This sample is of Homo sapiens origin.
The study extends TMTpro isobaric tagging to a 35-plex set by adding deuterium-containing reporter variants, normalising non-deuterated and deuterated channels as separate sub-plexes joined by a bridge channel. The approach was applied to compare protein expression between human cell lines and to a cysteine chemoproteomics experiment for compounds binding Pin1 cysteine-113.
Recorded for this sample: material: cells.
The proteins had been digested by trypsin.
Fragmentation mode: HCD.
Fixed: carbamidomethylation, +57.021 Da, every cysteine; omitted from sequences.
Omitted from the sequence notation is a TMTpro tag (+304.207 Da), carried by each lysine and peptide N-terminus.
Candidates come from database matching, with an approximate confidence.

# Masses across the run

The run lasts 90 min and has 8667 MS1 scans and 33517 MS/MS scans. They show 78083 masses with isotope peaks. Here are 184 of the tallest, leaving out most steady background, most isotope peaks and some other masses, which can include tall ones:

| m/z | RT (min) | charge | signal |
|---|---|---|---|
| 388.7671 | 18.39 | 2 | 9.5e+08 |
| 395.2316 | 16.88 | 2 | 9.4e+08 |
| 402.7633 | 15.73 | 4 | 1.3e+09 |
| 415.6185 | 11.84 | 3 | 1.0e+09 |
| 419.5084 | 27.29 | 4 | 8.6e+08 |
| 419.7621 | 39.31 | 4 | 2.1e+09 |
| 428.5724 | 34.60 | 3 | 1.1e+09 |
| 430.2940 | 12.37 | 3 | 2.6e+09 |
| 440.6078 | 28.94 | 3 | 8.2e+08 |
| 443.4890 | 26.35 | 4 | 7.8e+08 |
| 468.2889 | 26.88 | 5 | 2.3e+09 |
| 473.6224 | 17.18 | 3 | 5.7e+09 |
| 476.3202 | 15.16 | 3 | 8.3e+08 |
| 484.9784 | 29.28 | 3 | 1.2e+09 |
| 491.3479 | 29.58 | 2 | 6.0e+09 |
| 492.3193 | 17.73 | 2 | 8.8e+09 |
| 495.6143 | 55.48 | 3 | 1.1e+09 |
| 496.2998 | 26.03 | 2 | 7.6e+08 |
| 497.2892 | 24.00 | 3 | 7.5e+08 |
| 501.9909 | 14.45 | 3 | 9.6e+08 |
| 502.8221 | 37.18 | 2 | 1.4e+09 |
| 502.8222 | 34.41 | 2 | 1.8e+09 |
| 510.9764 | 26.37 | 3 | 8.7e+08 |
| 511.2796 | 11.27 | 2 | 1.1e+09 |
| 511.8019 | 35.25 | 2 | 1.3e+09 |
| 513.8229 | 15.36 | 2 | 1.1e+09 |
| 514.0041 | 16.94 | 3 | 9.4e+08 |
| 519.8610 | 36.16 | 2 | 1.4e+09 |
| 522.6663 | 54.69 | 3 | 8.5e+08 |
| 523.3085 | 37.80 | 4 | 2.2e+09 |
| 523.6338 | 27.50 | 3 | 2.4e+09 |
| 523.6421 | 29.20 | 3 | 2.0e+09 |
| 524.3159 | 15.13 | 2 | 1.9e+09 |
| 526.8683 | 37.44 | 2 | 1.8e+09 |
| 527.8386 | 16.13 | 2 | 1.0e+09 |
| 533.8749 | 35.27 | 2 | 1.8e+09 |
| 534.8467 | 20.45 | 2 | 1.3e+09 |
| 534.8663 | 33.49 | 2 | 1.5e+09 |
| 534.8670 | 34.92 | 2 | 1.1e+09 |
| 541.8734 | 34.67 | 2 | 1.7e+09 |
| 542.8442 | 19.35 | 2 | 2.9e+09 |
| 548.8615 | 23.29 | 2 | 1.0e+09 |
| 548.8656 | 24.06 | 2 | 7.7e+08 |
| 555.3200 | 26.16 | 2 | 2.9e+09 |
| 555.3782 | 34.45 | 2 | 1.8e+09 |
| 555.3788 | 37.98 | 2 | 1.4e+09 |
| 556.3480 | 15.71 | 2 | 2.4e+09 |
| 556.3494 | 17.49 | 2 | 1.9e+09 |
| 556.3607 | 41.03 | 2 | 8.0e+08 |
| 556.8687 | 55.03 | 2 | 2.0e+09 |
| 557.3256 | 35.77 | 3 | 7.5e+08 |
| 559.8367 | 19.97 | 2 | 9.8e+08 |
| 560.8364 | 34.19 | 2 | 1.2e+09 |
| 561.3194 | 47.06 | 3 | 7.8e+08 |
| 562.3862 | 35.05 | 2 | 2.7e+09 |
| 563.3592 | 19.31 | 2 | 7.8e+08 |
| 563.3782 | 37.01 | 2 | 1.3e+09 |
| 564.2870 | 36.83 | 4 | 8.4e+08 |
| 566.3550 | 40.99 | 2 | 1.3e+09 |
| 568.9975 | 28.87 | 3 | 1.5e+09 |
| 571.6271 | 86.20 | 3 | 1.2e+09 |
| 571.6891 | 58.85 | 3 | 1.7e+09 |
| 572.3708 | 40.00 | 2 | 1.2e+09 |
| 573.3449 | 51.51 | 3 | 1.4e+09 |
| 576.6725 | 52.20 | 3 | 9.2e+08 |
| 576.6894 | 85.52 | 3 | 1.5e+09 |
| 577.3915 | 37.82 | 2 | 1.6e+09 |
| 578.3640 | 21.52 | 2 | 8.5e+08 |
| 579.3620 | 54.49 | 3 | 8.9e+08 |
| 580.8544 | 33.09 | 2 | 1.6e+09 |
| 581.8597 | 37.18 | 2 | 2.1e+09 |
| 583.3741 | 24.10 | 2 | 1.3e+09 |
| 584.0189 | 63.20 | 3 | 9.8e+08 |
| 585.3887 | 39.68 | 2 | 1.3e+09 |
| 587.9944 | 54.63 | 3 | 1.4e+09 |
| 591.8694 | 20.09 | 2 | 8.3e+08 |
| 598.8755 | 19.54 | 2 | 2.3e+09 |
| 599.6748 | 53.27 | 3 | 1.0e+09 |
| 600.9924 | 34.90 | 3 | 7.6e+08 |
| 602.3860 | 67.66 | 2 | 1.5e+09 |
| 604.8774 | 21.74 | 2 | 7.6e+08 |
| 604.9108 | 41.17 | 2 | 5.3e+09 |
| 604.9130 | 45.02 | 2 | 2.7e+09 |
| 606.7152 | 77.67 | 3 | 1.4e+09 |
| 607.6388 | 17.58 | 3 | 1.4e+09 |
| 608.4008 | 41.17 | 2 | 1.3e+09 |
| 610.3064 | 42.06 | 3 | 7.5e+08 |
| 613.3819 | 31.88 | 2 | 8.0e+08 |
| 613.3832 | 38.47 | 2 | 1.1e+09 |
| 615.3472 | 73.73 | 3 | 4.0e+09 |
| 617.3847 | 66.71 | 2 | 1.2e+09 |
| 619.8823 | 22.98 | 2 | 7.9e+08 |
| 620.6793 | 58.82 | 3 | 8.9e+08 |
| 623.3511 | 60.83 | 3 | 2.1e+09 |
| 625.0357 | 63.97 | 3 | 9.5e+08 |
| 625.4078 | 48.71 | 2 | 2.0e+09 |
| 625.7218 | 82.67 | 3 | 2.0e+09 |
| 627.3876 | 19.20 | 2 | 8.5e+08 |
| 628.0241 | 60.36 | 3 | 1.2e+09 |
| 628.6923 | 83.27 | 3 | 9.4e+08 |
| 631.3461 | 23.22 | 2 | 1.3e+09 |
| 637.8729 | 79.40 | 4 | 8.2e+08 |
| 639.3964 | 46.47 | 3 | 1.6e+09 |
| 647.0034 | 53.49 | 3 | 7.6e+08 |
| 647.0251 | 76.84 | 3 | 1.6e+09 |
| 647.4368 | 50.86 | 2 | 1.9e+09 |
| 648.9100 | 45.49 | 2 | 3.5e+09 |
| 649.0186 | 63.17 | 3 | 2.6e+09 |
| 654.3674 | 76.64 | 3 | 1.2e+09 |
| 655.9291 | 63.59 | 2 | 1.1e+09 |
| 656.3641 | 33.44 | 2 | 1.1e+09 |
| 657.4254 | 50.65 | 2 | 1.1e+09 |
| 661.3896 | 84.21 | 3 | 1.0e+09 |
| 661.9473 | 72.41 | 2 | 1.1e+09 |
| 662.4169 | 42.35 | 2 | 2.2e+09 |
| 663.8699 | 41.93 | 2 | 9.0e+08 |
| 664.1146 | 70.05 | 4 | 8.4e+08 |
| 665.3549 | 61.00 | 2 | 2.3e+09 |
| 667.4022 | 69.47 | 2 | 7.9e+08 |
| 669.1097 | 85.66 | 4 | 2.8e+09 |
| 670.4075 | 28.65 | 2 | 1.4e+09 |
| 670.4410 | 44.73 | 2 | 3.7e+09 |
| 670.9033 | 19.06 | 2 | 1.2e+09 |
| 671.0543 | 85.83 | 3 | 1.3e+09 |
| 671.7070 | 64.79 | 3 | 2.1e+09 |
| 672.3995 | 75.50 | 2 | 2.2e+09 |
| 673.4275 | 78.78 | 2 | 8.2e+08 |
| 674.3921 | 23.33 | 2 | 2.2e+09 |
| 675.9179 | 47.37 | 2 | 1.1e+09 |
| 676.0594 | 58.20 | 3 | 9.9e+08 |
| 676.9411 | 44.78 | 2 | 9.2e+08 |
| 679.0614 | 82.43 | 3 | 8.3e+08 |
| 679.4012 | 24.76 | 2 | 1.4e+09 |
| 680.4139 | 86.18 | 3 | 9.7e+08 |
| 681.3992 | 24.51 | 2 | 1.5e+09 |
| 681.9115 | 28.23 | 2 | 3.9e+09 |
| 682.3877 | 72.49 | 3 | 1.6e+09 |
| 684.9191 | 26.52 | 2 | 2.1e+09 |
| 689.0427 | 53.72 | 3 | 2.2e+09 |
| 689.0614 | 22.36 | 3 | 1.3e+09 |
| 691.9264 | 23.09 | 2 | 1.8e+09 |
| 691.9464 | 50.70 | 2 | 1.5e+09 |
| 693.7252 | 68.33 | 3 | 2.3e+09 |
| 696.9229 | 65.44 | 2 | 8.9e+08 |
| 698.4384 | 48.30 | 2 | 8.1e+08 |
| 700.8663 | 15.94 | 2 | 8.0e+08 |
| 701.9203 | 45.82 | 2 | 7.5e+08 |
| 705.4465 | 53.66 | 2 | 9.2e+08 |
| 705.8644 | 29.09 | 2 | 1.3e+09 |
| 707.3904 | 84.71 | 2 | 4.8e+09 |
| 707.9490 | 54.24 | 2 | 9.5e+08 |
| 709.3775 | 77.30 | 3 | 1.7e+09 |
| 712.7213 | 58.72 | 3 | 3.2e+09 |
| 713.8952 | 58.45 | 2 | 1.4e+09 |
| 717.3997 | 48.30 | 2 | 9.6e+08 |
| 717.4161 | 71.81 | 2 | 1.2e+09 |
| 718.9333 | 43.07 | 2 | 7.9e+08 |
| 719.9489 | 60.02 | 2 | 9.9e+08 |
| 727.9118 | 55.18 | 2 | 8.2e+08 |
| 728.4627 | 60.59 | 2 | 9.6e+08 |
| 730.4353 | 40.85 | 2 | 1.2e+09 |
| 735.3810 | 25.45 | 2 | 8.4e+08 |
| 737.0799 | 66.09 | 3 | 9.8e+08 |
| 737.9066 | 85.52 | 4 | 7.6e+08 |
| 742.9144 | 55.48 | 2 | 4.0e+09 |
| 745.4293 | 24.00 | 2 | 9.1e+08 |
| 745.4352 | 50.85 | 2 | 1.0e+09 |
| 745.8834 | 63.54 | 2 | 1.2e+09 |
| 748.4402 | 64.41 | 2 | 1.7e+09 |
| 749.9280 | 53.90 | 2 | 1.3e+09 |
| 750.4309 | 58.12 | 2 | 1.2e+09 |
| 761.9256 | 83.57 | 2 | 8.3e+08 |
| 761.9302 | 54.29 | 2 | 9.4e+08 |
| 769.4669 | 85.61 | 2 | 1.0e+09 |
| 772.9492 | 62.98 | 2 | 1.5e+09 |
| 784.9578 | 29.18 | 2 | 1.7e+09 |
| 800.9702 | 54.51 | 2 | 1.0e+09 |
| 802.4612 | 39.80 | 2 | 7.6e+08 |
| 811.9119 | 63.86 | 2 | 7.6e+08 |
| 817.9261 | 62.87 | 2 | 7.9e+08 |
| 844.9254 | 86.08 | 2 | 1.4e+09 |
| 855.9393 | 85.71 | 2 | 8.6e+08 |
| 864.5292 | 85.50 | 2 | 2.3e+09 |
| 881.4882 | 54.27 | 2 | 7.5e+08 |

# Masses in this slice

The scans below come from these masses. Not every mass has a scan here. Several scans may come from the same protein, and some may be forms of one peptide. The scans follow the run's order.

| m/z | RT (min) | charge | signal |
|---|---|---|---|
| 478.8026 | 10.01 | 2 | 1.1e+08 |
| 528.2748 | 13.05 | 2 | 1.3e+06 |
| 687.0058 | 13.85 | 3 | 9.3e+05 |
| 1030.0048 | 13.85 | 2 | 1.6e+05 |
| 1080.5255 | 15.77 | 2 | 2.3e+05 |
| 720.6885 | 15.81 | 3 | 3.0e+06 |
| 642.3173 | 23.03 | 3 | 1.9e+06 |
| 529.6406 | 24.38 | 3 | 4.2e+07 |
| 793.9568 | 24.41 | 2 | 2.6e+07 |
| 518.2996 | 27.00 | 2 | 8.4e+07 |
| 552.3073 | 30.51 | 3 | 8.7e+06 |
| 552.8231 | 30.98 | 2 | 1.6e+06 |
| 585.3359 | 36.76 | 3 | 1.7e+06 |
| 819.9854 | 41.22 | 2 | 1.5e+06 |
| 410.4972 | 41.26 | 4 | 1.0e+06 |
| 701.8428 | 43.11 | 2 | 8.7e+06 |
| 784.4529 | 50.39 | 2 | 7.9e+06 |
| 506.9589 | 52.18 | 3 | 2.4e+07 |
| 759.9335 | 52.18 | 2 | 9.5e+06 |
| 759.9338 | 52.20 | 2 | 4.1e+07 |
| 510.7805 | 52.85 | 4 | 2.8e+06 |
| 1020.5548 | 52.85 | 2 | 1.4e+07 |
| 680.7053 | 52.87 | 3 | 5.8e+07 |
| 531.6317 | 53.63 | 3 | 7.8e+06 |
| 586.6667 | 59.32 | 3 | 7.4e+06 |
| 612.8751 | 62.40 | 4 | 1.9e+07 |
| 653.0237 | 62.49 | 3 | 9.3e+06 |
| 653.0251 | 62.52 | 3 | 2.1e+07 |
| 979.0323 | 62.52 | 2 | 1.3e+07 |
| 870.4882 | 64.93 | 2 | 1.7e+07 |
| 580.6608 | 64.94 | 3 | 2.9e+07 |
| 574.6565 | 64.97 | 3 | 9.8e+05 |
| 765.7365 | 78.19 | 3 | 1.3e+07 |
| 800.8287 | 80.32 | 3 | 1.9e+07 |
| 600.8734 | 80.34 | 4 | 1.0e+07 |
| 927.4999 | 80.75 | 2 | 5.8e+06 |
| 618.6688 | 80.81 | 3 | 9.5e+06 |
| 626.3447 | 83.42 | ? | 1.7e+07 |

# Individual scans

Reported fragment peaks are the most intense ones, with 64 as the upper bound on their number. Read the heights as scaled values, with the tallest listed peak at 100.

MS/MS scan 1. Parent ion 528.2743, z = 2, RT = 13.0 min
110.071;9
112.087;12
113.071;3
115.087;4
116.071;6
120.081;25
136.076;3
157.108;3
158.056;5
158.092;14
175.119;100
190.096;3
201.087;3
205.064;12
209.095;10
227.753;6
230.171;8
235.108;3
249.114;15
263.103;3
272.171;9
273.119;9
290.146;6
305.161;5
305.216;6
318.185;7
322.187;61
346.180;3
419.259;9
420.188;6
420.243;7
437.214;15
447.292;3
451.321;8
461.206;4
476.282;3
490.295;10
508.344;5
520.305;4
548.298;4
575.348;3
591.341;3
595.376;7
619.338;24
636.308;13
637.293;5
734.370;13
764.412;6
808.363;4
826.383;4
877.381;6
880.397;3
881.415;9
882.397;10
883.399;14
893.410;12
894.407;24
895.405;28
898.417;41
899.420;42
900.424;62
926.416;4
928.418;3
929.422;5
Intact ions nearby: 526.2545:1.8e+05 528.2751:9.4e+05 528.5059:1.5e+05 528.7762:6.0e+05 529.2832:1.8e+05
Best match: AADGDFR
Assignment confidence: 90%
Next best: n/a
Peak assignments: 175.12 [y1], 322.19 [y2], 120.08 [imm F], 619.34 [b4], 437.21 [y3], 158.09 [y1-NH3], 734.37 [b5], 112.09 [imm R-NH3], 305.22 [cleaved tag], 420.19 [y3-NH3], 305.16 [y2-NH3], 591.34 [a4], 157.11 [y1-H2O], 447.29 [b2]

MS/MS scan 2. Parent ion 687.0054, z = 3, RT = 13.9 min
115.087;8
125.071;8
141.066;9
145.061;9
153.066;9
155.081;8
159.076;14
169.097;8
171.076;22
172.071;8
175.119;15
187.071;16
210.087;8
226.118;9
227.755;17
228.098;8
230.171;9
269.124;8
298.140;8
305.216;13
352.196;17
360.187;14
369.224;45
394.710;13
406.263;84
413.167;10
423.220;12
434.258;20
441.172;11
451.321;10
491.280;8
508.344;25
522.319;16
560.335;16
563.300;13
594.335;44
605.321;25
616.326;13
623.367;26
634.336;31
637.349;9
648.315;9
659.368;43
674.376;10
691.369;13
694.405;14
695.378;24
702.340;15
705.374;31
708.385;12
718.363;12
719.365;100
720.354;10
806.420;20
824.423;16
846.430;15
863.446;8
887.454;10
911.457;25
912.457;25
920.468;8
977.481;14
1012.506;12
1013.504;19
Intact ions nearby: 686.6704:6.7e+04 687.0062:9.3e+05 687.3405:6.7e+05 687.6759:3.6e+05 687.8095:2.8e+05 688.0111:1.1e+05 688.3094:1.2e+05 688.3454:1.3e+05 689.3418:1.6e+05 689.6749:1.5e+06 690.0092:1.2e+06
Best match: TPGNGDGGSTSETPQPPR
Assignment confidence: 99%
Next best: n/a
Peak assignments: 406.26 [b1], 369.22 [y3], 594.34 [y5], 912.46 [y8 isotope], 911.46 [y8], 695.38 [y6], 806.42 [y7-H2O], 352.20 [y3-NH3], 824.42 [y7], 560.34 [b3], 846.43 [b6], 175.12 [y1], 305.22 [cleaved tag], 1012.51 [y9], 441.17 [int. PGNGD], 674.38 [b4], 269.12 [int. PGN]

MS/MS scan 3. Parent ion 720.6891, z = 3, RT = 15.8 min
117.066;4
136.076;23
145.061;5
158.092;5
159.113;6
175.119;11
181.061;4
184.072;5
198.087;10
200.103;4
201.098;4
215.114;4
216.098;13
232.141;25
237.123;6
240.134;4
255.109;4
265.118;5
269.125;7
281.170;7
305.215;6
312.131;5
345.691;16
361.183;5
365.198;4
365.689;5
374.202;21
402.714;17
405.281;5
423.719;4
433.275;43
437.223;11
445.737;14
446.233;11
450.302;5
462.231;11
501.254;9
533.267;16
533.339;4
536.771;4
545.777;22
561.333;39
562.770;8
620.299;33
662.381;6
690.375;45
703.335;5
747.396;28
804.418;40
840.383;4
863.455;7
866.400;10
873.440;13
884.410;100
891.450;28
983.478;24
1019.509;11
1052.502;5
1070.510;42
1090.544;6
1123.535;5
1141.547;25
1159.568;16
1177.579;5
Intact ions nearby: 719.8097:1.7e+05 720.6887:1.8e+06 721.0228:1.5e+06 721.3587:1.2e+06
Best match: QQEGGSQASVYTSATEGR
Assignment confidence: 99%
Next best: n/a
Peak assignments: 884.41 [y8], 690.38 [b3], 433.28 [b1], 1070.51 [y10], 804.42 [b5], 561.33 [b2], 620.30 [y6], 891.45 [b6], 747.40 [b4], 232.14 [y2], 1141.55 [y11], 983.48 [y9], 136.08 [imm Y], 1159.57 [b9-H2O], 533.27 [y5], 216.10 [int. SQ], 873.44 [b6-H2O], 462.23 [y4], 175.12 [y1], 1019.51 [b7], 198.09 [int. SQ-H2O], 866.40 [y8-H2O], 562.77 [y11-NH3++], 863.46 [a6], 662.38 [a3], 1090.54 [b8], 305.22 [cleaved tag], 237.12 [int. YT-CO], 1123.54 [y11-H2O], 158.09 [y1-NH3], 703.34 [y7-H2O], 1052.50 [y10-H2O], 145.06 [int. GS], 405.28 [a1], 361.18 [y3], 265.12 [int. YT], 1177.58 [b9], 215.11 [y2-NH3], 533.34 [a2], 200.10 [int. QA], 117.07 [int. GS-CO]

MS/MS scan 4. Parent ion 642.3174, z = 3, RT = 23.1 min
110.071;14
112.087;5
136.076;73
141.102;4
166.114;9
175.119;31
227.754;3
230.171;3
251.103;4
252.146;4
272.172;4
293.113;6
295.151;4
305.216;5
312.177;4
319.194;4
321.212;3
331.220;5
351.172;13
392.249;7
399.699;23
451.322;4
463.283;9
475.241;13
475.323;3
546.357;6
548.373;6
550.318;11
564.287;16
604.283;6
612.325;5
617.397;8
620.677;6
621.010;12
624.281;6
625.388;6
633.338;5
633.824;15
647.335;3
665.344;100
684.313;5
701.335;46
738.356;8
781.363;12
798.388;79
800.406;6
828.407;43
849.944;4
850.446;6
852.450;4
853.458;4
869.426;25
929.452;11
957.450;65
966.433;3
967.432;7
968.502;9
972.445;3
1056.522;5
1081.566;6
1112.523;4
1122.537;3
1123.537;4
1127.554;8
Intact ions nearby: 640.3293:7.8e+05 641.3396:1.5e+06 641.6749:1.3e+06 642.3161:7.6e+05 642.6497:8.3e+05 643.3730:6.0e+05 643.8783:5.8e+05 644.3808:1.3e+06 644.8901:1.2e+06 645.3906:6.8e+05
Best match: SASDYEVAPPEYHR
Assignment confidence: 99%
Next best: n/a
Peak assignments: 665.34 [b4], 798.39 [y6], 136.08 [imm Y], 957.45 [b6], 701.34 [y5], 828.41 [b5], 175.12 [y1], 869.43 [y7], 399.70 [y6++], 110.07 [imm H], 475.24 [y3], 351.17 [y5++], 781.36 [y6-NH3], 929.45 [a6], 550.32 [b3], 463.28 [b2], 968.50 [y8], 1127.55 [b8], 392.25 [b1], 293.11 [int. YE], 604.28 [y4], 800.41 [a5], 624.28 [int. PPEYH], 305.22 [cleaved tag], 1056.52 [b7], 684.31 [y5-NH3], 112.09 [imm R-NH3], 295.15 [y2-NH3], 312.18 [y2], 647.34 [b4-H2O]

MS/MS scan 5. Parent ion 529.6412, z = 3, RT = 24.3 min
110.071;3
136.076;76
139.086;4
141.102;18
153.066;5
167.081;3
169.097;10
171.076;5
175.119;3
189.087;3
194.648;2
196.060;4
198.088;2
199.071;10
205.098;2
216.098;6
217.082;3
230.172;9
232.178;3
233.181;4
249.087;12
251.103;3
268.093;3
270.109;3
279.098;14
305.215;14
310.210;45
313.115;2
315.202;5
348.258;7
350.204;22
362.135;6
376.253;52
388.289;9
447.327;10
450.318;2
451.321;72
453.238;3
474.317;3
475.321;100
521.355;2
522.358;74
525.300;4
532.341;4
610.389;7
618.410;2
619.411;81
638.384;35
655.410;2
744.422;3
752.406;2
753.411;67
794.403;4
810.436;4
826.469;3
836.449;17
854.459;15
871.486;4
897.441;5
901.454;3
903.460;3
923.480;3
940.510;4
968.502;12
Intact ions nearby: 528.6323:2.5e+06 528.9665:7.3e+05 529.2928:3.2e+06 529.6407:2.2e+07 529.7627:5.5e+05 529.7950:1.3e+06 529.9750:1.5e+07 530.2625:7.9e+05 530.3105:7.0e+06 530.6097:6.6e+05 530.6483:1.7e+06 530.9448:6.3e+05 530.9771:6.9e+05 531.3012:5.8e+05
Best match: AVYDTNPAK
Assignment confidence: 99%
Next best: n/a
Peak assignments: 475.32 [b2], 619.41 [y3], 136.08 [imm Y], 522.36 [y2], 451.32 [y1], 753.41 [b4], 376.25 [b1], 310.21 [y3++], 638.38 [b3], 141.10 [int. PA-CO], 836.45 [b5-H2O], 854.46 [b5], 305.22 [cleaved tag], 279.10 [int. YD], 968.50 [b6], 199.07 [int. DT-H2O], 447.33 [a2], 169.10 [int. PA], 348.26 [a1], 610.39 [a3], 216.10 [int. TN], 940.51 [a6], 189.09 [int. DT-CO], 251.10 [int. YD-CO], 826.47 [a5], 217.08 [int. DT], 198.09 [int. TN-H2O]

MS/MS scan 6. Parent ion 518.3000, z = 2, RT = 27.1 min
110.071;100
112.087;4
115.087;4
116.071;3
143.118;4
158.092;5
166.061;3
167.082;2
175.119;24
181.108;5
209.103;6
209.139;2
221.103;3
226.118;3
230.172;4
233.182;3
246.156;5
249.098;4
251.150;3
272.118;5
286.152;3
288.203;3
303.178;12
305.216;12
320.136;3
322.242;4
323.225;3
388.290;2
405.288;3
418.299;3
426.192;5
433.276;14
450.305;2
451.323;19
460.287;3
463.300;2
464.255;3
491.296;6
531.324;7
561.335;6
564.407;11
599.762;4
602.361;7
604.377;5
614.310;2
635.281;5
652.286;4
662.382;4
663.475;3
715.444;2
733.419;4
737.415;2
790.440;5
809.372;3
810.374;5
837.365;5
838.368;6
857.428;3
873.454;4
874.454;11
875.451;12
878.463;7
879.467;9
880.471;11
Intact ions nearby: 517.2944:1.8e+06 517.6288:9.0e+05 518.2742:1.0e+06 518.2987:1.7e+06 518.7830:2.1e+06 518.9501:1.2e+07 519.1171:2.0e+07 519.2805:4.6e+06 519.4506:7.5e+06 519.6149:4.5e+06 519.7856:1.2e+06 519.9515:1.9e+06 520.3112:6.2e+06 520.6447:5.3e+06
Best match: none found

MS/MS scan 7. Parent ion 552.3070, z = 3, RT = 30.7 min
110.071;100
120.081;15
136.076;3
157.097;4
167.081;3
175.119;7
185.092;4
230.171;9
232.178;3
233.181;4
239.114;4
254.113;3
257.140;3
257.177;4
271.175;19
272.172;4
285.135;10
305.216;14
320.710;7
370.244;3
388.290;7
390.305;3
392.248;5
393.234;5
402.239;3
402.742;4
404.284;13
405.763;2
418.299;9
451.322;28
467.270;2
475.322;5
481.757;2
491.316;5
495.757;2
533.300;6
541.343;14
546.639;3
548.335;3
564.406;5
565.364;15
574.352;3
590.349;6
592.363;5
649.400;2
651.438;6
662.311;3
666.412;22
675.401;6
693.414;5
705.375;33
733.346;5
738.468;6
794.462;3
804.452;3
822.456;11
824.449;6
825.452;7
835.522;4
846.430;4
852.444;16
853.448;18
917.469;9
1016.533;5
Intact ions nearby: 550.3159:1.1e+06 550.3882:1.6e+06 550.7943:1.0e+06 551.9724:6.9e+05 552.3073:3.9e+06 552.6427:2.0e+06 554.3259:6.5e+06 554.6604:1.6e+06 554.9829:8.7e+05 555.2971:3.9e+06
Best match: not identified

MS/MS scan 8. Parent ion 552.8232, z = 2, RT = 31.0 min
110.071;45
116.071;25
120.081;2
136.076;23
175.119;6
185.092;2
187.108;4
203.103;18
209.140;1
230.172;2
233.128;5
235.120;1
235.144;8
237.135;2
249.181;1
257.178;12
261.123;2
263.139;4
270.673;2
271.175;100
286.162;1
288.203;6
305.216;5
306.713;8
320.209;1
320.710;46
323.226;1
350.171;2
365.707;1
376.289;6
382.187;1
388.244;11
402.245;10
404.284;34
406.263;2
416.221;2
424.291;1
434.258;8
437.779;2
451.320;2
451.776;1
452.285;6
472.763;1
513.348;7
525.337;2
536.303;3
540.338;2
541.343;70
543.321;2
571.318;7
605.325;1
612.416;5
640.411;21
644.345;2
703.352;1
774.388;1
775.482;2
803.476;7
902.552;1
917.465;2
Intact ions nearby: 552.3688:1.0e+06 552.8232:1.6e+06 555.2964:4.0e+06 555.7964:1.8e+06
Best match: VHVYVSP
Assignment confidence: 95%
Next best: n/a
Peak assignments: 541.34 [b2], 110.07 [imm H], 404.28 [b1], 116.07 [y1], 136.08 [imm Y], 640.41 [b3], 203.10 [y2], 402.25 [b4++], 235.14 [int. VY-CO], 513.35 [a2], 803.48 [b4], 376.29 [a1], 305.22 [cleaved tag], 612.42 [a3], 263.14 [int. VY], 187.11 [int. VS], 185.09 [y2-H2O], 775.48 [a4], 350.17 [int. YVS], 237.14 [int. HV], 451.78 [b5++], 209.14 [int. HV-CO], 902.55 [b5]

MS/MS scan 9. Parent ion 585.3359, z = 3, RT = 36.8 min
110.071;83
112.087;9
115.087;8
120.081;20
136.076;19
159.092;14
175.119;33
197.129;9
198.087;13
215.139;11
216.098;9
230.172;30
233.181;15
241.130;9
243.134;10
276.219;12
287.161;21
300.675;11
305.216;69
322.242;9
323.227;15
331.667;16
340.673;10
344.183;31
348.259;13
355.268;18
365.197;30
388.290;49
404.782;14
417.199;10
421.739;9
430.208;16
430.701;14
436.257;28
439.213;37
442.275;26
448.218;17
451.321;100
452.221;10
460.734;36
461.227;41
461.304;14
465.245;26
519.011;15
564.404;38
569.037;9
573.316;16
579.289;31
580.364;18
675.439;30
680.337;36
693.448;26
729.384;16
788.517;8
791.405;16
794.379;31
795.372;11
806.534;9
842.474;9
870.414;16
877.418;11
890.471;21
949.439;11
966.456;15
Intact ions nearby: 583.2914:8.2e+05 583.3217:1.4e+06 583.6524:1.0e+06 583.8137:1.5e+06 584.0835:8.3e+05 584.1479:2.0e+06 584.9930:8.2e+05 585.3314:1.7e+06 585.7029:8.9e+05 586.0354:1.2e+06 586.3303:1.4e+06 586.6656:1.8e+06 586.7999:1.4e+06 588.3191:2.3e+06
Best match: HSAELIAM(ox)EK via the M+1 peak
Assignment confidence: 98%
Next best: n/a
Peak assignments: 451.32 [y1], 110.07 [imm H], 305.22 [cleaved tag], 365.20 [b4++], 442.28 [b1], 580.36 [y2], 729.38 [b4], 300.68 [b3++], 421.74 [b5++], 842.47 [b5]

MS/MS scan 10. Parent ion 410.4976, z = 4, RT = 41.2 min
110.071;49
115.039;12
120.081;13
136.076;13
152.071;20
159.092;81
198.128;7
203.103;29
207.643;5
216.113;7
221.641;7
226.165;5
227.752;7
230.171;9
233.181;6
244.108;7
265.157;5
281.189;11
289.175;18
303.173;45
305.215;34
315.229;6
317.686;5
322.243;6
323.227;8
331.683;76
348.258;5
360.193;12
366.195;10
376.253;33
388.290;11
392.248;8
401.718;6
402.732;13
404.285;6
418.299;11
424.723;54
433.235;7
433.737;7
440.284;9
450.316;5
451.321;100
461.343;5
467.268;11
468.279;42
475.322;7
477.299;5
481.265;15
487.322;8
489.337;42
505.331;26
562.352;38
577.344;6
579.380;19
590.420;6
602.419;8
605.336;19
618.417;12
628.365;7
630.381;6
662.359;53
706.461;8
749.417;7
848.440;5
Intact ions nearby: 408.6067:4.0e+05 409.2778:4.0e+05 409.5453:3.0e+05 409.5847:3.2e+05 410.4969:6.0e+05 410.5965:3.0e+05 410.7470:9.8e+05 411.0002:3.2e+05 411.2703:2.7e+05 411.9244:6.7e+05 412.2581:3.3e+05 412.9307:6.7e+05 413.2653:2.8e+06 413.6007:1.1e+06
Best match: YHGWIVQK
Assignment confidence: 99%
Next best: n/a
Peak assignments: 451.32 [y1], 159.09 [imm W], 331.68 [b3++], 424.72 [b4++], 662.36 [b3], 110.07 [imm H], 303.17 [b2++], 468.28 [b1], 562.35 [y2-NH3], 305.22 [cleaved tag], 579.38 [y2], 605.34 [b2], 481.27 [b5++], 136.08 [imm Y], 440.28 [a1], 244.11 [int. GW], 216.11 [int. GW-CO], 577.34 [a2], 848.44 [b4], 226.17 [y1++]

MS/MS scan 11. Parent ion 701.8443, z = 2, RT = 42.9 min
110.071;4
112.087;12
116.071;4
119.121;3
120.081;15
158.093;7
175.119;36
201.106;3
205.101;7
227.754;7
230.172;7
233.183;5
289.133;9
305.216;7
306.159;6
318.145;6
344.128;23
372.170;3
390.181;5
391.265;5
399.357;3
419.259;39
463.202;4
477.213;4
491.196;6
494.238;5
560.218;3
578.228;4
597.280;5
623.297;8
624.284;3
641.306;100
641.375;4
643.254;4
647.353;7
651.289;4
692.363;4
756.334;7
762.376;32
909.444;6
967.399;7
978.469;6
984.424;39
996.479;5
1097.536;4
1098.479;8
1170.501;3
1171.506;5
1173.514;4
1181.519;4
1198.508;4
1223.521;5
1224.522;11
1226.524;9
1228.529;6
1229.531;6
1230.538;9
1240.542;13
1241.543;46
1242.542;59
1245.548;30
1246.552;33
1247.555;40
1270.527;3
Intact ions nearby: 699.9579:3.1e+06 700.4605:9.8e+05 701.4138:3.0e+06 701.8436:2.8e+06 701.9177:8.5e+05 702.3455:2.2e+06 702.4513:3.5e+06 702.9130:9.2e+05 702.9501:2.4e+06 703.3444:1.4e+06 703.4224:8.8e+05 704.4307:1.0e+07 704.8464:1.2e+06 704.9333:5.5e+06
Best match: NPMDFSTMR
Assignment confidence: 99%
Next best: n/a
Peak assignments: 641.31 [y5], 984.42 [y8], 419.26 [b1], 175.12 [y1], 762.38 [b4], 344.13 [int. PMD], 120.08 [imm F], 112.09 [imm R-NH3], 289.13 [y2-NH3], 623.30 [y5-H2O], 967.40 [y8-NH3], 647.35 [b3], 158.09 [y1-NH3], 756.33 [y6], 305.22 [cleaved tag], 491.20 [int. PMDF], 306.16 [y2], 978.47 [b6-H2O], 909.44 [b5], 494.24 [y4], 996.48 [b6], 390.18 [y3-NH3], 391.27 [a1], 578.23 [int. PMDFS], 477.21 [y4-NH3], 624.28 [y5-NH3]

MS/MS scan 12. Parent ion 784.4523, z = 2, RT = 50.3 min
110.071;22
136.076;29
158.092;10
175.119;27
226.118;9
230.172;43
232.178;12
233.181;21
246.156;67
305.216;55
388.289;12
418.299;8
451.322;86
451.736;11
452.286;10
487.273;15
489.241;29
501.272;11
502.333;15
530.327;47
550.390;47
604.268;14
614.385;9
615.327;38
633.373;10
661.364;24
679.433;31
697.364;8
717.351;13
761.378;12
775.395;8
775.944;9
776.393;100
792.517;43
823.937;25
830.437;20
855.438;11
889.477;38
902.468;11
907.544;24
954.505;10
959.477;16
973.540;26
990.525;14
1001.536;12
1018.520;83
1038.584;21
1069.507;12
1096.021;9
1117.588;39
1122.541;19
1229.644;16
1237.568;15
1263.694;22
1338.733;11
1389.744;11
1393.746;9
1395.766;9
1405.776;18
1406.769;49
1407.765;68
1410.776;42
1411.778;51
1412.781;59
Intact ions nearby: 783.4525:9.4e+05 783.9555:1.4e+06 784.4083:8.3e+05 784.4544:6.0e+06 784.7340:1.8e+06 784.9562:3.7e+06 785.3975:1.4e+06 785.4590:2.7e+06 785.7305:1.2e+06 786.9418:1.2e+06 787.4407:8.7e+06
Best match: PQMDLEVK
Assignment confidence: 90%
Next best: n/a
Peak assignments: 776.39 [b4], 451.32 [y1], 1018.52 [b6], 305.22 [cleaved tag], 530.33 [b2], 550.39 [y2], 792.52 [y4], 1117.59 [b7], 889.48 [b5], 679.43 [y3], 907.54 [y5], 661.36 [b3], 1038.58 [y6], 502.33 [a2], 990.53 [a6], 633.37 [a3], 775.94 [p-NH3++]

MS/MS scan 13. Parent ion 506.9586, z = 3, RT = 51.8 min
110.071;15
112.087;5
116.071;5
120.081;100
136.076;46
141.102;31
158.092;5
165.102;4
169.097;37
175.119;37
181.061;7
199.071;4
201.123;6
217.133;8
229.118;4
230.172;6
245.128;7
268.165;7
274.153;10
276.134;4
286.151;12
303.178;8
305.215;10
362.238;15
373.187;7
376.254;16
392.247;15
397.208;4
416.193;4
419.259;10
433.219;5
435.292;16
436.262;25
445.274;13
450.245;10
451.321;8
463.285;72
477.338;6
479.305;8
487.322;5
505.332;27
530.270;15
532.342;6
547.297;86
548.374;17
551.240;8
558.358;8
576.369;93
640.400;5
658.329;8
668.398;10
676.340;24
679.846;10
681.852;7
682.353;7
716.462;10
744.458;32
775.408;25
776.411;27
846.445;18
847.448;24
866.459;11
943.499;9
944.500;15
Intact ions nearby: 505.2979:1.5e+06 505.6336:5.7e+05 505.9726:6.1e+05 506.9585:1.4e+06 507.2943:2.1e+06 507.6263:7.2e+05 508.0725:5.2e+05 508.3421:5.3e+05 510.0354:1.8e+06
Best match: GTLPAVEPFQR
Assignment confidence: 99%
Next best: n/a
Peak assignments: 120.08 [imm F], 576.37 [b3], 547.30 [y4], 463.29 [b2], 175.12 [y1], 169.10 [int. PA], 744.46 [b5], 141.10 [int. PA-CO], 775.41 [y6], 676.34 [y5], 846.45 [y7], 548.37 [a3], 435.29 [a2], 362.24 [b1], 530.27 [y4-NH3], 445.27 [b2-H2O], 286.15 [y2-NH3], 450.25 [y3], 274.15 [y4++], 305.22 [cleaved tag], 716.46 [a5], 943.50 [y8], 217.13 [int. PF-CO], 658.33 [y5-H2O], 303.18 [y2], 558.36 [b3-H2O], 268.17 [int. PAV], 245.13 [int. PF], 373.19 [int. PFQ], 201.12 [int. VE-CO], 112.09 [imm R-NH3], 433.22 [y3-NH3], 158.09 [y1-NH3], 276.13 [int. FQ], 397.21 [int. PAVE], 229.12 [int. VE]

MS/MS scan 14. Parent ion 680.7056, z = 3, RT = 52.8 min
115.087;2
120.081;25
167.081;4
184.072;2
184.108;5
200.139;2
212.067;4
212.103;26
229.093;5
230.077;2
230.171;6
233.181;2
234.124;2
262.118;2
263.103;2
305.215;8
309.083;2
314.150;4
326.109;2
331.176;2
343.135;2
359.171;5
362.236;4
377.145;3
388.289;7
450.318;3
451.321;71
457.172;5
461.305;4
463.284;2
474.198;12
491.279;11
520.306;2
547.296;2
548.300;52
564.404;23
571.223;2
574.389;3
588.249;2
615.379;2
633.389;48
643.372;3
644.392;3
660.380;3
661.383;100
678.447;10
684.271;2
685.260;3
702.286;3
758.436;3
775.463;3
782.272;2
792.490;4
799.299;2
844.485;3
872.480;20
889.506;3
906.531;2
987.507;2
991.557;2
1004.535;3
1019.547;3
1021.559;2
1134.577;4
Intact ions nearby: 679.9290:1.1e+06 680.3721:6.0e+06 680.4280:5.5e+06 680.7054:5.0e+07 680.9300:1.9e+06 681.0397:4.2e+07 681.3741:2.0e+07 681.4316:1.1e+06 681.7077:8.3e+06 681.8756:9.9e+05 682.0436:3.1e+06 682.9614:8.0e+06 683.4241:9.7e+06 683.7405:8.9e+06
Best match: GEGLPNFDNNNIK
Assignment confidence: 99%
Next best: n/a
Peak assignments: 661.38 [b4], 451.32 [y1], 548.30 [b3], 633.39 [a4], 212.10 [int. PN], 120.08 [imm F], 564.40 [y2], 872.48 [b6], 474.20 [int. PNFD], 491.28 [b2], 678.45 [y3], 305.22 [cleaved tag], 229.09 [int. NN], 359.17 [int. PNF], 184.11 [int. PN-CO], 362.24 [b1], 792.49 [y4], 1134.58 [b8], 775.46 [y4-NH3], 844.49 [a6], 1004.54 [y6-NH3], 889.51 [y5-NH3], 702.29 [int. PNFDNN], 758.44 [b5], 643.37 [b4-H2O], 1019.55 [b7], 377.15 [int. NFD], 262.12 [int. NF], 991.56 [a7], 1021.56 [y6], 906.53 [y5], 520.31 [a3], 343.14 [int. NNN], 263.10 [int. FD], 463.28 [a2], 230.08 [int. DN], 234.12 [int. NF-CO]

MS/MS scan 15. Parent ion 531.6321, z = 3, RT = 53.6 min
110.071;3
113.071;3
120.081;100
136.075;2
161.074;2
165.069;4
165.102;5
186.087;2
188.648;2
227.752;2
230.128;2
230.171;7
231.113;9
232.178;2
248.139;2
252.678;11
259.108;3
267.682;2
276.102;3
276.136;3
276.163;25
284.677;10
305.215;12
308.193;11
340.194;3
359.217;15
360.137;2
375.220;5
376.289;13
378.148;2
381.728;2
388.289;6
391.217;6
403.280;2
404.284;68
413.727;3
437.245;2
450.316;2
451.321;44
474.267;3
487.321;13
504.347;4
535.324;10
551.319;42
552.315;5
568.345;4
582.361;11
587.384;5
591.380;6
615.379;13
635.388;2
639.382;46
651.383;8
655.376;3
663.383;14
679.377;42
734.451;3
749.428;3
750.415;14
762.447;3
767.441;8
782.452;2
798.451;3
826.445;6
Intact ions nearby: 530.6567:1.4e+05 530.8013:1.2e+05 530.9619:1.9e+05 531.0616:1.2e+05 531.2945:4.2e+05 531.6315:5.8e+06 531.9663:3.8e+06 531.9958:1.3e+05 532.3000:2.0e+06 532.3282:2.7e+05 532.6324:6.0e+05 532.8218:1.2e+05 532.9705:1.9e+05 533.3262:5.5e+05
Best match: VM(ox)QFQGMK
Assignment confidence: 99%
Next best: n/a
Peak assignments: 120.08 [imm F], 404.28 [b1], 639.38 [y3], 451.32 [y1], 551.32 [b2], 679.38 [b3], 750.42 [y4-NH3], 376.29 [a1], 615.38 [b3-CH4SO], 487.32 [b2-CH4SO], 305.22 [cleaved tag], 582.36 [y2], 767.44 [y4], 651.38 [a3], 826.45 [b4], 276.14 [int. QF], 762.45 [b4-CH4SO], 749.43 [y4-H2O], 798.45 [a4], 276.10 [int. M(ox)Q], 186.09 [int. QG], 248.14 [int. QF-CO]

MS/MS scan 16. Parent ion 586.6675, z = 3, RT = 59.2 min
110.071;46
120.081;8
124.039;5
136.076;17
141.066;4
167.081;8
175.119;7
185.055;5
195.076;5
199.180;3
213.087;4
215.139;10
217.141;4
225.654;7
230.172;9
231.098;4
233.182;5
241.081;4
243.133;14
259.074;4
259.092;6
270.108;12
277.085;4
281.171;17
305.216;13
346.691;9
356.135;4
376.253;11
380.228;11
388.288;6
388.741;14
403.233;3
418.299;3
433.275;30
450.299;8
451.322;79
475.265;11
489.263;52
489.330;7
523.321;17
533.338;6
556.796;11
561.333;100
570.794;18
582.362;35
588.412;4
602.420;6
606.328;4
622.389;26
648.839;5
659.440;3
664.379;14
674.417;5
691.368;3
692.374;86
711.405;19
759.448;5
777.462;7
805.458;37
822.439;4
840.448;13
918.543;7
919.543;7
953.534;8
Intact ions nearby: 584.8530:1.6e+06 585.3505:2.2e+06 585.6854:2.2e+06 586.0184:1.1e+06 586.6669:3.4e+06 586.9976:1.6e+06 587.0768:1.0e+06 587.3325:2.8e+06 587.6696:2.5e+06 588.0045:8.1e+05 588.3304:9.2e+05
Best match: QQMILEEMK
Assignment confidence: 99%
Next best: n/a
Peak assignments: 561.33 [b2], 692.37 [b3], 451.32 [y1], 805.46 [b4], 582.36 [y2], 433.28 [b1], 711.41 [y3], 243.13 [int. LE], 664.38 [a3], 840.45 [y4], 305.22 [cleaved tag], 215.14 [int. LE-CO], 953.53 [y5], 777.46 [a4], 919.54 [b5 isotope], 918.54 [b5], 533.34 [a2], 259.09 [int. EE], 241.08 [int. EE-H2O], 231.10 [int. EE-CO], 822.44 [y4-H2O]

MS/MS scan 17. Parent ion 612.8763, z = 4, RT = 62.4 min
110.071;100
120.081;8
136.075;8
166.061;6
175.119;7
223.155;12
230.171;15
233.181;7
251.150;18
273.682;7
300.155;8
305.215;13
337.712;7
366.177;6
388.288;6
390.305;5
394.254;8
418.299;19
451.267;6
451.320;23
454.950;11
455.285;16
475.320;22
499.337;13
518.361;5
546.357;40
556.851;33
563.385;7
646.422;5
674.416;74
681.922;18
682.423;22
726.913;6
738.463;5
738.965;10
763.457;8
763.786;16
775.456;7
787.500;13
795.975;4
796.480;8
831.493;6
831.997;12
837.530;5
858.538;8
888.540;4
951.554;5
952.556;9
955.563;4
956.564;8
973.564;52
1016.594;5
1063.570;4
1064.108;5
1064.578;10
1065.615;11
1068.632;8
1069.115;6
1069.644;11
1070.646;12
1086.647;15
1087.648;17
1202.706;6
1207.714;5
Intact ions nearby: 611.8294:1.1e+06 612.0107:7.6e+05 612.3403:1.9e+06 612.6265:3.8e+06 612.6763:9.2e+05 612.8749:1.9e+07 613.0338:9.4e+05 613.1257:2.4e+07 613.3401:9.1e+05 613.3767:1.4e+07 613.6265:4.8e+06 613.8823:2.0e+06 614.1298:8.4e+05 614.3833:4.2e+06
Best match: LGAQLADLHLDNKK
Assignment confidence: 99%
Next best: n/a
Peak assignments: 110.07 [imm H], 674.42 [b4], 973.56 [b7], 546.36 [b3], 556.85 [y4++], 451.32 [y1], 475.32 [b2], 682.42 [y6++ isotope], 418.30 [b1], 251.15 [int. LH], 681.92 [y6++], 1087.65 [b8 isotope], 455.29 [y6+++ isotope], 1086.65 [b8], 305.22 [cleaved tag], 787.50 [b5], 499.34 [y3++], 832.00 [y9++ isotope], 1070.65 [b8-H2O 2nd isotope], 223.16 [int. LH-CO], 454.95 [y6+++], 1069.64 [b8-H2O isotope], 1068.63 [b8-H2O], 858.54 [b6], 796.48 [y8++ isotope], 300.16 [int. LAD], 831.49 [y9++], 366.18 [int. DLH], 646.42 [a4], 390.31 [a1], 518.36 [a3], 738.46 [y7++], 795.98 [y8++]

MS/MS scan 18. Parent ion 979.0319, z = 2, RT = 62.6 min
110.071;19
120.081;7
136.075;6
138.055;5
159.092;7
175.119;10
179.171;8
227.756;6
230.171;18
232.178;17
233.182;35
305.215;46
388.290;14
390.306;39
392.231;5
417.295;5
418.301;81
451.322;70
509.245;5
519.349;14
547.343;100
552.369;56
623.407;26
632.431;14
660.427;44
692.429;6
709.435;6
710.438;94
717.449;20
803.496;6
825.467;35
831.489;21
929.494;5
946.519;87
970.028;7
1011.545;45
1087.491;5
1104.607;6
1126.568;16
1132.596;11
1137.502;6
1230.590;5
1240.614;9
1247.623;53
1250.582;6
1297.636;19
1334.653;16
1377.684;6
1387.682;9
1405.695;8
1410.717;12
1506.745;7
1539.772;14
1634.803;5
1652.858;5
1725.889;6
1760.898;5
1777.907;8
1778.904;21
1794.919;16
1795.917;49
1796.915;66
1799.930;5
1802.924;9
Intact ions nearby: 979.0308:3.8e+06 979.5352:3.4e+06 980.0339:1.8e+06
Best match: LELGNDWDSATK
Assignment confidence: 99%
Next best: n/a
Peak assignments: 547.34 [b2], 710.44 [y4], 946.52 [b6], 418.30 [b1], 451.32 [y1], 552.37 [y2], 1247.62 [b8], 305.22 [cleaved tag], 1011.55 [y6], 660.43 [b3], 390.31 [a1], 825.47 [y5], 623.41 [y3], 831.49 [b5], 717.45 [b4], 1297.64 [y9], 1126.57 [y7], 1334.65 [b9], 632.43 [a3], 1539.77 [y11], 519.35 [a2], 1410.72 [y10], 1132.60 [b7], 1240.61 [y8], 1387.68 [b10-H2O], 1405.70 [b10], 970.03 [p-H2O++], 1506.75 [b11], 159.09 [imm W], 803.50 [a5], 1104.61 [a7], 692.43 [y4-H2O], 929.49 [b6-NH3], 1230.59 [b8-NH3]

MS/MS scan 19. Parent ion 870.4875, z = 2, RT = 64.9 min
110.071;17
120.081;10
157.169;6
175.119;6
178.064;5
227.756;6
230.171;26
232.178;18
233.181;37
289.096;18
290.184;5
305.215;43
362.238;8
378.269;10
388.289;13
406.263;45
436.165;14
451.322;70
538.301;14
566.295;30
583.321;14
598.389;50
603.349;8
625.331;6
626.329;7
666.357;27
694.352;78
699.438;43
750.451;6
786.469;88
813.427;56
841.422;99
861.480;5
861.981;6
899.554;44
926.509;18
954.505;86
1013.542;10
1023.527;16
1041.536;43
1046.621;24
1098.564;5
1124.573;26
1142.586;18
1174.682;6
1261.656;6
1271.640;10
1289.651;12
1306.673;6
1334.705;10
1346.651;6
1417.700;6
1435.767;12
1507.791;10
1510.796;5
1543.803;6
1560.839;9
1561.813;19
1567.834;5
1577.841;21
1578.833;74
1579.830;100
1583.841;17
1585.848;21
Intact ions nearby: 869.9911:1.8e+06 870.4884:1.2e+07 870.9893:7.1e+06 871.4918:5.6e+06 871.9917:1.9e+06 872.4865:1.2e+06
Best match: TCQFLSTFK
Assignment confidence: 99%
Next best: n/a
Peak assignments: 841.42 [b4], 786.47 [y4], 954.51 [b5], 694.35 [b3], 451.32 [y1], 813.43 [a4], 598.39 [y2], 406.26 [b1], 899.55 [y5], 1041.54 [b6], 699.44 [y3], 305.22 [cleaved tag], 566.30 [b2], 666.36 [a3], 1124.57 [b7-H2O], 1046.62 [y6], 1142.59 [b7], 926.51 [a5], 289.10 [int. CQ], 1023.53 [b6-H2O], 538.30 [a2], 436.17 [int. CQF], 1289.65 [b8], 1334.71 [y8], 378.27 [a1], 120.08 [imm F], 1013.54 [a6], 1271.64 [b8-H2O], 1174.68 [y7], 1261.66 [a8], 861.98 [p-NH3++], 861.48 [p-H2O++]

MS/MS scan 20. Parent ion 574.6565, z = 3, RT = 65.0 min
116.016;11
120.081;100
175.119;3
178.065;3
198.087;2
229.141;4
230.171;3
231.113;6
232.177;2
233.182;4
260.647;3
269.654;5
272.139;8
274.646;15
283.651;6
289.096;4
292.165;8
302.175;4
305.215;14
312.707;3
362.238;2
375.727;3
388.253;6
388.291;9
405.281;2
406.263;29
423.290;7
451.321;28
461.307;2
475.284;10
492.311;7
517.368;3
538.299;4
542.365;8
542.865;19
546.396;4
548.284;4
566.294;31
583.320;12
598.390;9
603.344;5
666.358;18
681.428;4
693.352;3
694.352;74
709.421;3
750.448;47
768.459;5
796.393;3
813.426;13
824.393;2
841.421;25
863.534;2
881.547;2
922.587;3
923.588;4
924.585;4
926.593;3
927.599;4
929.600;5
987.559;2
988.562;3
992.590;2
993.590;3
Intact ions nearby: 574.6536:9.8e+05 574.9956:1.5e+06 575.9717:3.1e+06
Against scan 19, this peptide measures about 18.01 Da lighter. The peaks in common include that scan's b1, b2, b3, b4, y1 and y2. Shifted by that mass: that scan's y3 to 681.43, y4 to 768.46, y5 to 881.55.
Best match: TCQFLST(-h2o)FK
Assignment confidence: 85%
Next best: TCQFLS(-h2o)TFK (5%)
The doubt is over which residue is modified.
Peak assignments (top candidate): 120.08 [imm F], 694.35 [b3], 750.45 [y4-H2O], 566.29 [b2], 406.26 [b1], 451.32 [y1], 841.42 [b4], 666.36 [a3], 305.22 [cleaved tag], 813.43 [a4], 598.39 [y2], 231.11 [int. T(-h2o)F], 768.46 [y4], 538.30 [a2], 681.43 [y3], 289.10 [int. CQ], 548.28 [b2-H2O], 375.73 [y4-H2O++], 881.55 [y5], 824.39 [b4-NH3], 863.53 [y5-H2O]

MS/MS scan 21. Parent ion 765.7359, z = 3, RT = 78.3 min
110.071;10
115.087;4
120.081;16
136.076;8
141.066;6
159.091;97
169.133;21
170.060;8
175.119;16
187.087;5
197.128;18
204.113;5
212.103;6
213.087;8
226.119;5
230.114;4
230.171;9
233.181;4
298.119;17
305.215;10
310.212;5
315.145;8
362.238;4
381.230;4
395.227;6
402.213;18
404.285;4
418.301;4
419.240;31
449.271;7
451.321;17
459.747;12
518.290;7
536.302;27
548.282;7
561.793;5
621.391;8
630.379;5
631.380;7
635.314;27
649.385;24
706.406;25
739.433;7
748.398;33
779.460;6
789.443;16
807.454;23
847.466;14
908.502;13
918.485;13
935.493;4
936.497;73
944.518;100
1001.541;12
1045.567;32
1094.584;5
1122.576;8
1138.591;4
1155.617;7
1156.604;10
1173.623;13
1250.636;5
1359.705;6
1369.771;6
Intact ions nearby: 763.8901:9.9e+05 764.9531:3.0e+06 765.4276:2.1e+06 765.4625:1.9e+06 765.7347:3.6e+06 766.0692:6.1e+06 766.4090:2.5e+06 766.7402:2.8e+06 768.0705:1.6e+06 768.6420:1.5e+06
Best match: GSSLGTEWQTPVISEPFR
Assignment confidence: 99%
Next best: n/a
Peak assignments: 944.52 [y8], 159.09 [imm W], 936.50 [b7], 748.40 [y6], 1045.57 [y9], 419.24 [y3], 536.30 [b3], 635.31 [y5], 706.41 [b5], 649.39 [b4], 807.45 [b6], 169.13 [int. PV-CO], 197.13 [int. PV], 402.21 [y3-NH3], 789.44 [b6-H2O], 175.12 [y1], 120.08 [imm F], 847.47 [y7], 1173.62 [y10], 918.49 [b7-H2O], 908.50 [a7], 305.22 [cleaved tag], 1156.60 [y10-NH3], 315.15 [int. WQ], 621.39 [a4], 1122.58 [b8], 631.38 [b4-H2O], 518.29 [b3-H2O], 449.27 [b2], 548.28 [y4], 1155.62 [y10-H2O], 1359.71 [y11], 779.46 [a6], 212.10 [int. QT-H2O], 1094.58 [a8], 310.21 [int. PVI], 1250.64 [b9], 362.24 [b1], 230.11 [int. QT]

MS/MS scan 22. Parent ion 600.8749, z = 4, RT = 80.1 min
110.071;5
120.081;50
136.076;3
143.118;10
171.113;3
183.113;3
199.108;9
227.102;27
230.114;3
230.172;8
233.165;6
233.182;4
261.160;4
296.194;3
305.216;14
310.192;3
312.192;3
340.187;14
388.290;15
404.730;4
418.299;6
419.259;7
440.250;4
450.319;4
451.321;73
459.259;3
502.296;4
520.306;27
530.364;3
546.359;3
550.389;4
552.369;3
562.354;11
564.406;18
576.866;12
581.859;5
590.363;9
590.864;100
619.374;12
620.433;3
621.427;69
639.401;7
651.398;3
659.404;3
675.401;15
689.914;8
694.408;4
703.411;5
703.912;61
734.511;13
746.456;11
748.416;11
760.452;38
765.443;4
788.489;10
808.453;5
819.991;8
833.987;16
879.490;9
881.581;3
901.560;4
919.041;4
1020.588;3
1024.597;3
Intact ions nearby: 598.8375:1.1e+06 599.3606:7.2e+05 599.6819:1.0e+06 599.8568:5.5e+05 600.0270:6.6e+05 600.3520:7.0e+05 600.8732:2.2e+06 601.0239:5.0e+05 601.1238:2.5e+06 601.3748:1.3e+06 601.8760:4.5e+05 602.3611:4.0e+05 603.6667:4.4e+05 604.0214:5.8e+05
Best match: NTVEKPELFLGLK
Assignment confidence: 99%
Next best: n/a
Peak assignments: 590.86 [b5++], 451.32 [y1], 621.43 [y3], 703.91 [b7++], 120.08 [imm F], 760.45 [b8++], 520.31 [b2], 227.10 [int. PE], 564.41 [y2], 833.99 [b9++], 305.22 [cleaved tag], 340.19 [int. PEL], 734.51 [y4], 619.37 [b3], 748.42 [b4], 562.35 [y7++], 143.12 [int. LG-CO], 199.11 [int. PE-CO], 419.26 [b1], 233.17 [int. LF-CO], 581.86 [b5-H2O++], 919.04 [b11++], 502.30 [b2-H2O], 261.16 [int. LF], 659.40 [int. EKP], 881.58 [y5], 171.11 [int. LG], 530.36 [int. KP]

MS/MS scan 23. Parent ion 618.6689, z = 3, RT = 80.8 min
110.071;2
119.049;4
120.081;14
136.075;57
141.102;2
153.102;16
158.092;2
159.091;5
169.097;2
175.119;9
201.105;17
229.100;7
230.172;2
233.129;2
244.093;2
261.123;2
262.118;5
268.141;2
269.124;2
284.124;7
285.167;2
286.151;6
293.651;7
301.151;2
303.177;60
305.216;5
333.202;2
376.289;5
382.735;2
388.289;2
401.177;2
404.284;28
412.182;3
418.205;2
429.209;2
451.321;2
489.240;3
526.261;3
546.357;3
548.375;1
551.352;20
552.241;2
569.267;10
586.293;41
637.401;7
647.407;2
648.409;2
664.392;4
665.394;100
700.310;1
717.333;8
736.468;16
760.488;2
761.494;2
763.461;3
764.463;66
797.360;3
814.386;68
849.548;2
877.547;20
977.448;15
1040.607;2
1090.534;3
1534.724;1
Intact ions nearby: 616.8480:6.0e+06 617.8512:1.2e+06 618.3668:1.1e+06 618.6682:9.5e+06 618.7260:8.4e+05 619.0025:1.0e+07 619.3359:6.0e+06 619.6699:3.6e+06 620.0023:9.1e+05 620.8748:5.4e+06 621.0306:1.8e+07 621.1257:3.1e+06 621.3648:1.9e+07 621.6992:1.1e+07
Best match: VFNVLYPMPADQR
Assignment confidence: 99%
Next best: n/a
Peak assignments: 665.39 [b3], 814.39 [y7], 764.46 [b4], 303.18 [y2], 136.08 [imm Y], 586.29 [y5], 404.28 [b1], 551.35 [b2], 877.55 [b5], 201.11 [int. PM-CO], 736.47 [a4], 977.45 [y8], 120.08 [imm F], 569.27 [y5-NH3], 175.12 [y1], 717.33 [y6], 284.12 [int. PAD], 229.10 [int. PM], 293.65 [y5++], 637.40 [a3], 286.15 [y2-NH3], 376.29 [a1], 262.12 [int. FN], 305.22 [cleaved tag], 489.24 [y4], 412.18 [int. PADQ], 1090.53 [y9], 797.36 [y7-NH3], 849.55 [a5], 169.10 [int. PA], 158.09 [y1-NH3], 285.17 [y2-H2O], 261.12 [int. YP], 233.13 [int. YP-CO], 418.21 [y3], 401.18 [y3-NH3], 244.09 [int. DQ], 141.10 [int. PA-CO], 1040.61 [b6], 700.31 [y6-NH3]

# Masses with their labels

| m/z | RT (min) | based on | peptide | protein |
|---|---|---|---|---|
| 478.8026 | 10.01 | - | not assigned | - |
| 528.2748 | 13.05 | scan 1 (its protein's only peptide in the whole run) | AADGDFR | BCL11B (rests on one peptide) |
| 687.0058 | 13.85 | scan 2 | TPGNGDGGSTSETPQPPR | MORF4L1 |
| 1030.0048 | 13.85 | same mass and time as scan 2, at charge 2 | TPGNGDGGSTSETPQPPR | MORF4L1 |
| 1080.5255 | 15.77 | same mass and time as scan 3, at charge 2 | QQEGGSQASVYTSATEGR | AMBRA1 |
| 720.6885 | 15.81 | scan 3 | QQEGGSQASVYTSATEGR | AMBRA1 |
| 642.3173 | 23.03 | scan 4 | SASDYEVAPPEYHR | MORF4L1 |
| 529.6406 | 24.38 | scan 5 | AVYDTNPAK | GLTP |
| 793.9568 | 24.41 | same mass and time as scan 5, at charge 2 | AVYDTNPAK | GLTP |
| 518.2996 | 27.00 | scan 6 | not assigned | - |
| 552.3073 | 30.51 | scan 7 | not assigned | - |
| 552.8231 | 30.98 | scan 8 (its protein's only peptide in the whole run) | VHVYVSP | SUOX (rests on one peptide) |
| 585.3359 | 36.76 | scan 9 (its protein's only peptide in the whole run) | HSAELIAM(ox)EK via the M+1 peak | ZFC3H1 (rests on one peptide) |
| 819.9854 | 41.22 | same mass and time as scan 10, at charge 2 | YHGWIVQK | GLTP |
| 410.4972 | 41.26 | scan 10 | YHGWIVQK | GLTP |
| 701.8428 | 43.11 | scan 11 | NPMDFSTMR | BAZ2A |
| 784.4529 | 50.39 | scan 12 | PQMDLEVK | - |
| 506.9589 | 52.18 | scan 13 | GTLPAVEPFQR | POLR1D |
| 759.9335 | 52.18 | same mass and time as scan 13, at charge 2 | GTLPAVEPFQR | POLR1D |
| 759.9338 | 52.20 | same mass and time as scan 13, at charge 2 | GTLPAVEPFQR | POLR1D |
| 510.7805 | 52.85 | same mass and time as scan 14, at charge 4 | GEGLPNFDNNNIK | DNAJB11 |
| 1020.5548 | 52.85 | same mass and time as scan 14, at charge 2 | GEGLPNFDNNNIK | DNAJB11 |
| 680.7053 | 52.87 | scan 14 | GEGLPNFDNNNIK | DNAJB11 |
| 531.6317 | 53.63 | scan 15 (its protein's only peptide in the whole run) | VM(ox)QFQGMK | LGMN (rests on one peptide) |
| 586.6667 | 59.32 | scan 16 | QQMILEEMK | BAZ2A |
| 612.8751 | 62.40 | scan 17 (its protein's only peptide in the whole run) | LGAQLADLHLDNKK | FN3KRP (rests on one peptide) |
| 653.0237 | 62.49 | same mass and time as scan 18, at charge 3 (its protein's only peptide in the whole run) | LELGNDWDSATK | PARP4 (rests on one peptide) |
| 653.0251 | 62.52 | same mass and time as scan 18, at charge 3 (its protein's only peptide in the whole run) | LELGNDWDSATK | PARP4 (rests on one peptide) |
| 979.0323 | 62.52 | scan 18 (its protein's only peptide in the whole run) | LELGNDWDSATK | PARP4 (rests on one peptide) |
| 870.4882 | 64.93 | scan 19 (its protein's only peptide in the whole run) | TCQFLSTFK | SERPINB9 (rests on one peptide) |
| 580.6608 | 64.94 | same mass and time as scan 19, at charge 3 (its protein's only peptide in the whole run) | TCQFLSTFK | SERPINB9 (rests on one peptide) |
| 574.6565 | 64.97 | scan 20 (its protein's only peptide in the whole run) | TCQFLST(-h2o)FK (site uncertain) | SERPINB9 (rests on one peptide) |
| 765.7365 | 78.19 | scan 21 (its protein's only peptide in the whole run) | GSSLGTEWQTPVISEPFR | CEP85 (rests on one peptide) |
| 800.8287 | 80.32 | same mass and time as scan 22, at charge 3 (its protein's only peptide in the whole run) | NTVEKPELFLGLK | ZFC3H1 (rests on one peptide) |
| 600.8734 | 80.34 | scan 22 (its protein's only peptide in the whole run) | NTVEKPELFLGLK | ZFC3H1 (rests on one peptide) |
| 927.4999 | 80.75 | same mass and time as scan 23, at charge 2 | VFNVLYPMPADQR | AMBRA1 |
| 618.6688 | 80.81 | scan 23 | VFNVLYPMPADQR | AMBRA1 |
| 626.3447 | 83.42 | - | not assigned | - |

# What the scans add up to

- Scans 2 and 4: 2 peptides of Mortality factor 4-like protein 1 (MORF4L1, Q9UBU8). These scans cover residues 156-173 and 346-359 of its 362 residues.
- Scans 3 and 23: 2 peptides of Activating molecule in BECN1-regulated autophagy protein 1 (AMBRA1, Q9C0C7). These scans cover residues 453-470 and 994-1006 of its 1298 residues.
- Scans 5 and 10: 2 peptides of Glycolipid transfer protein (GLTP, Q9NZD2). These scans cover residues 58-66 and 139-146 of its 209 residues.
- Scans 9 and 22: 2 peptides of Zinc finger C3H1 domain-containing protein (ZFC3H1, O60293). These scans cover residues 957-966 and 1075-1087 of its 1989 residues.
- Scans 11 and 16: 2 peptides of Bromodomain adjacent to zinc finger domain protein 2A (BAZ2A, Q9UIF9). These scans cover residues 813-821 and 1836-1844 of its 1905 residues.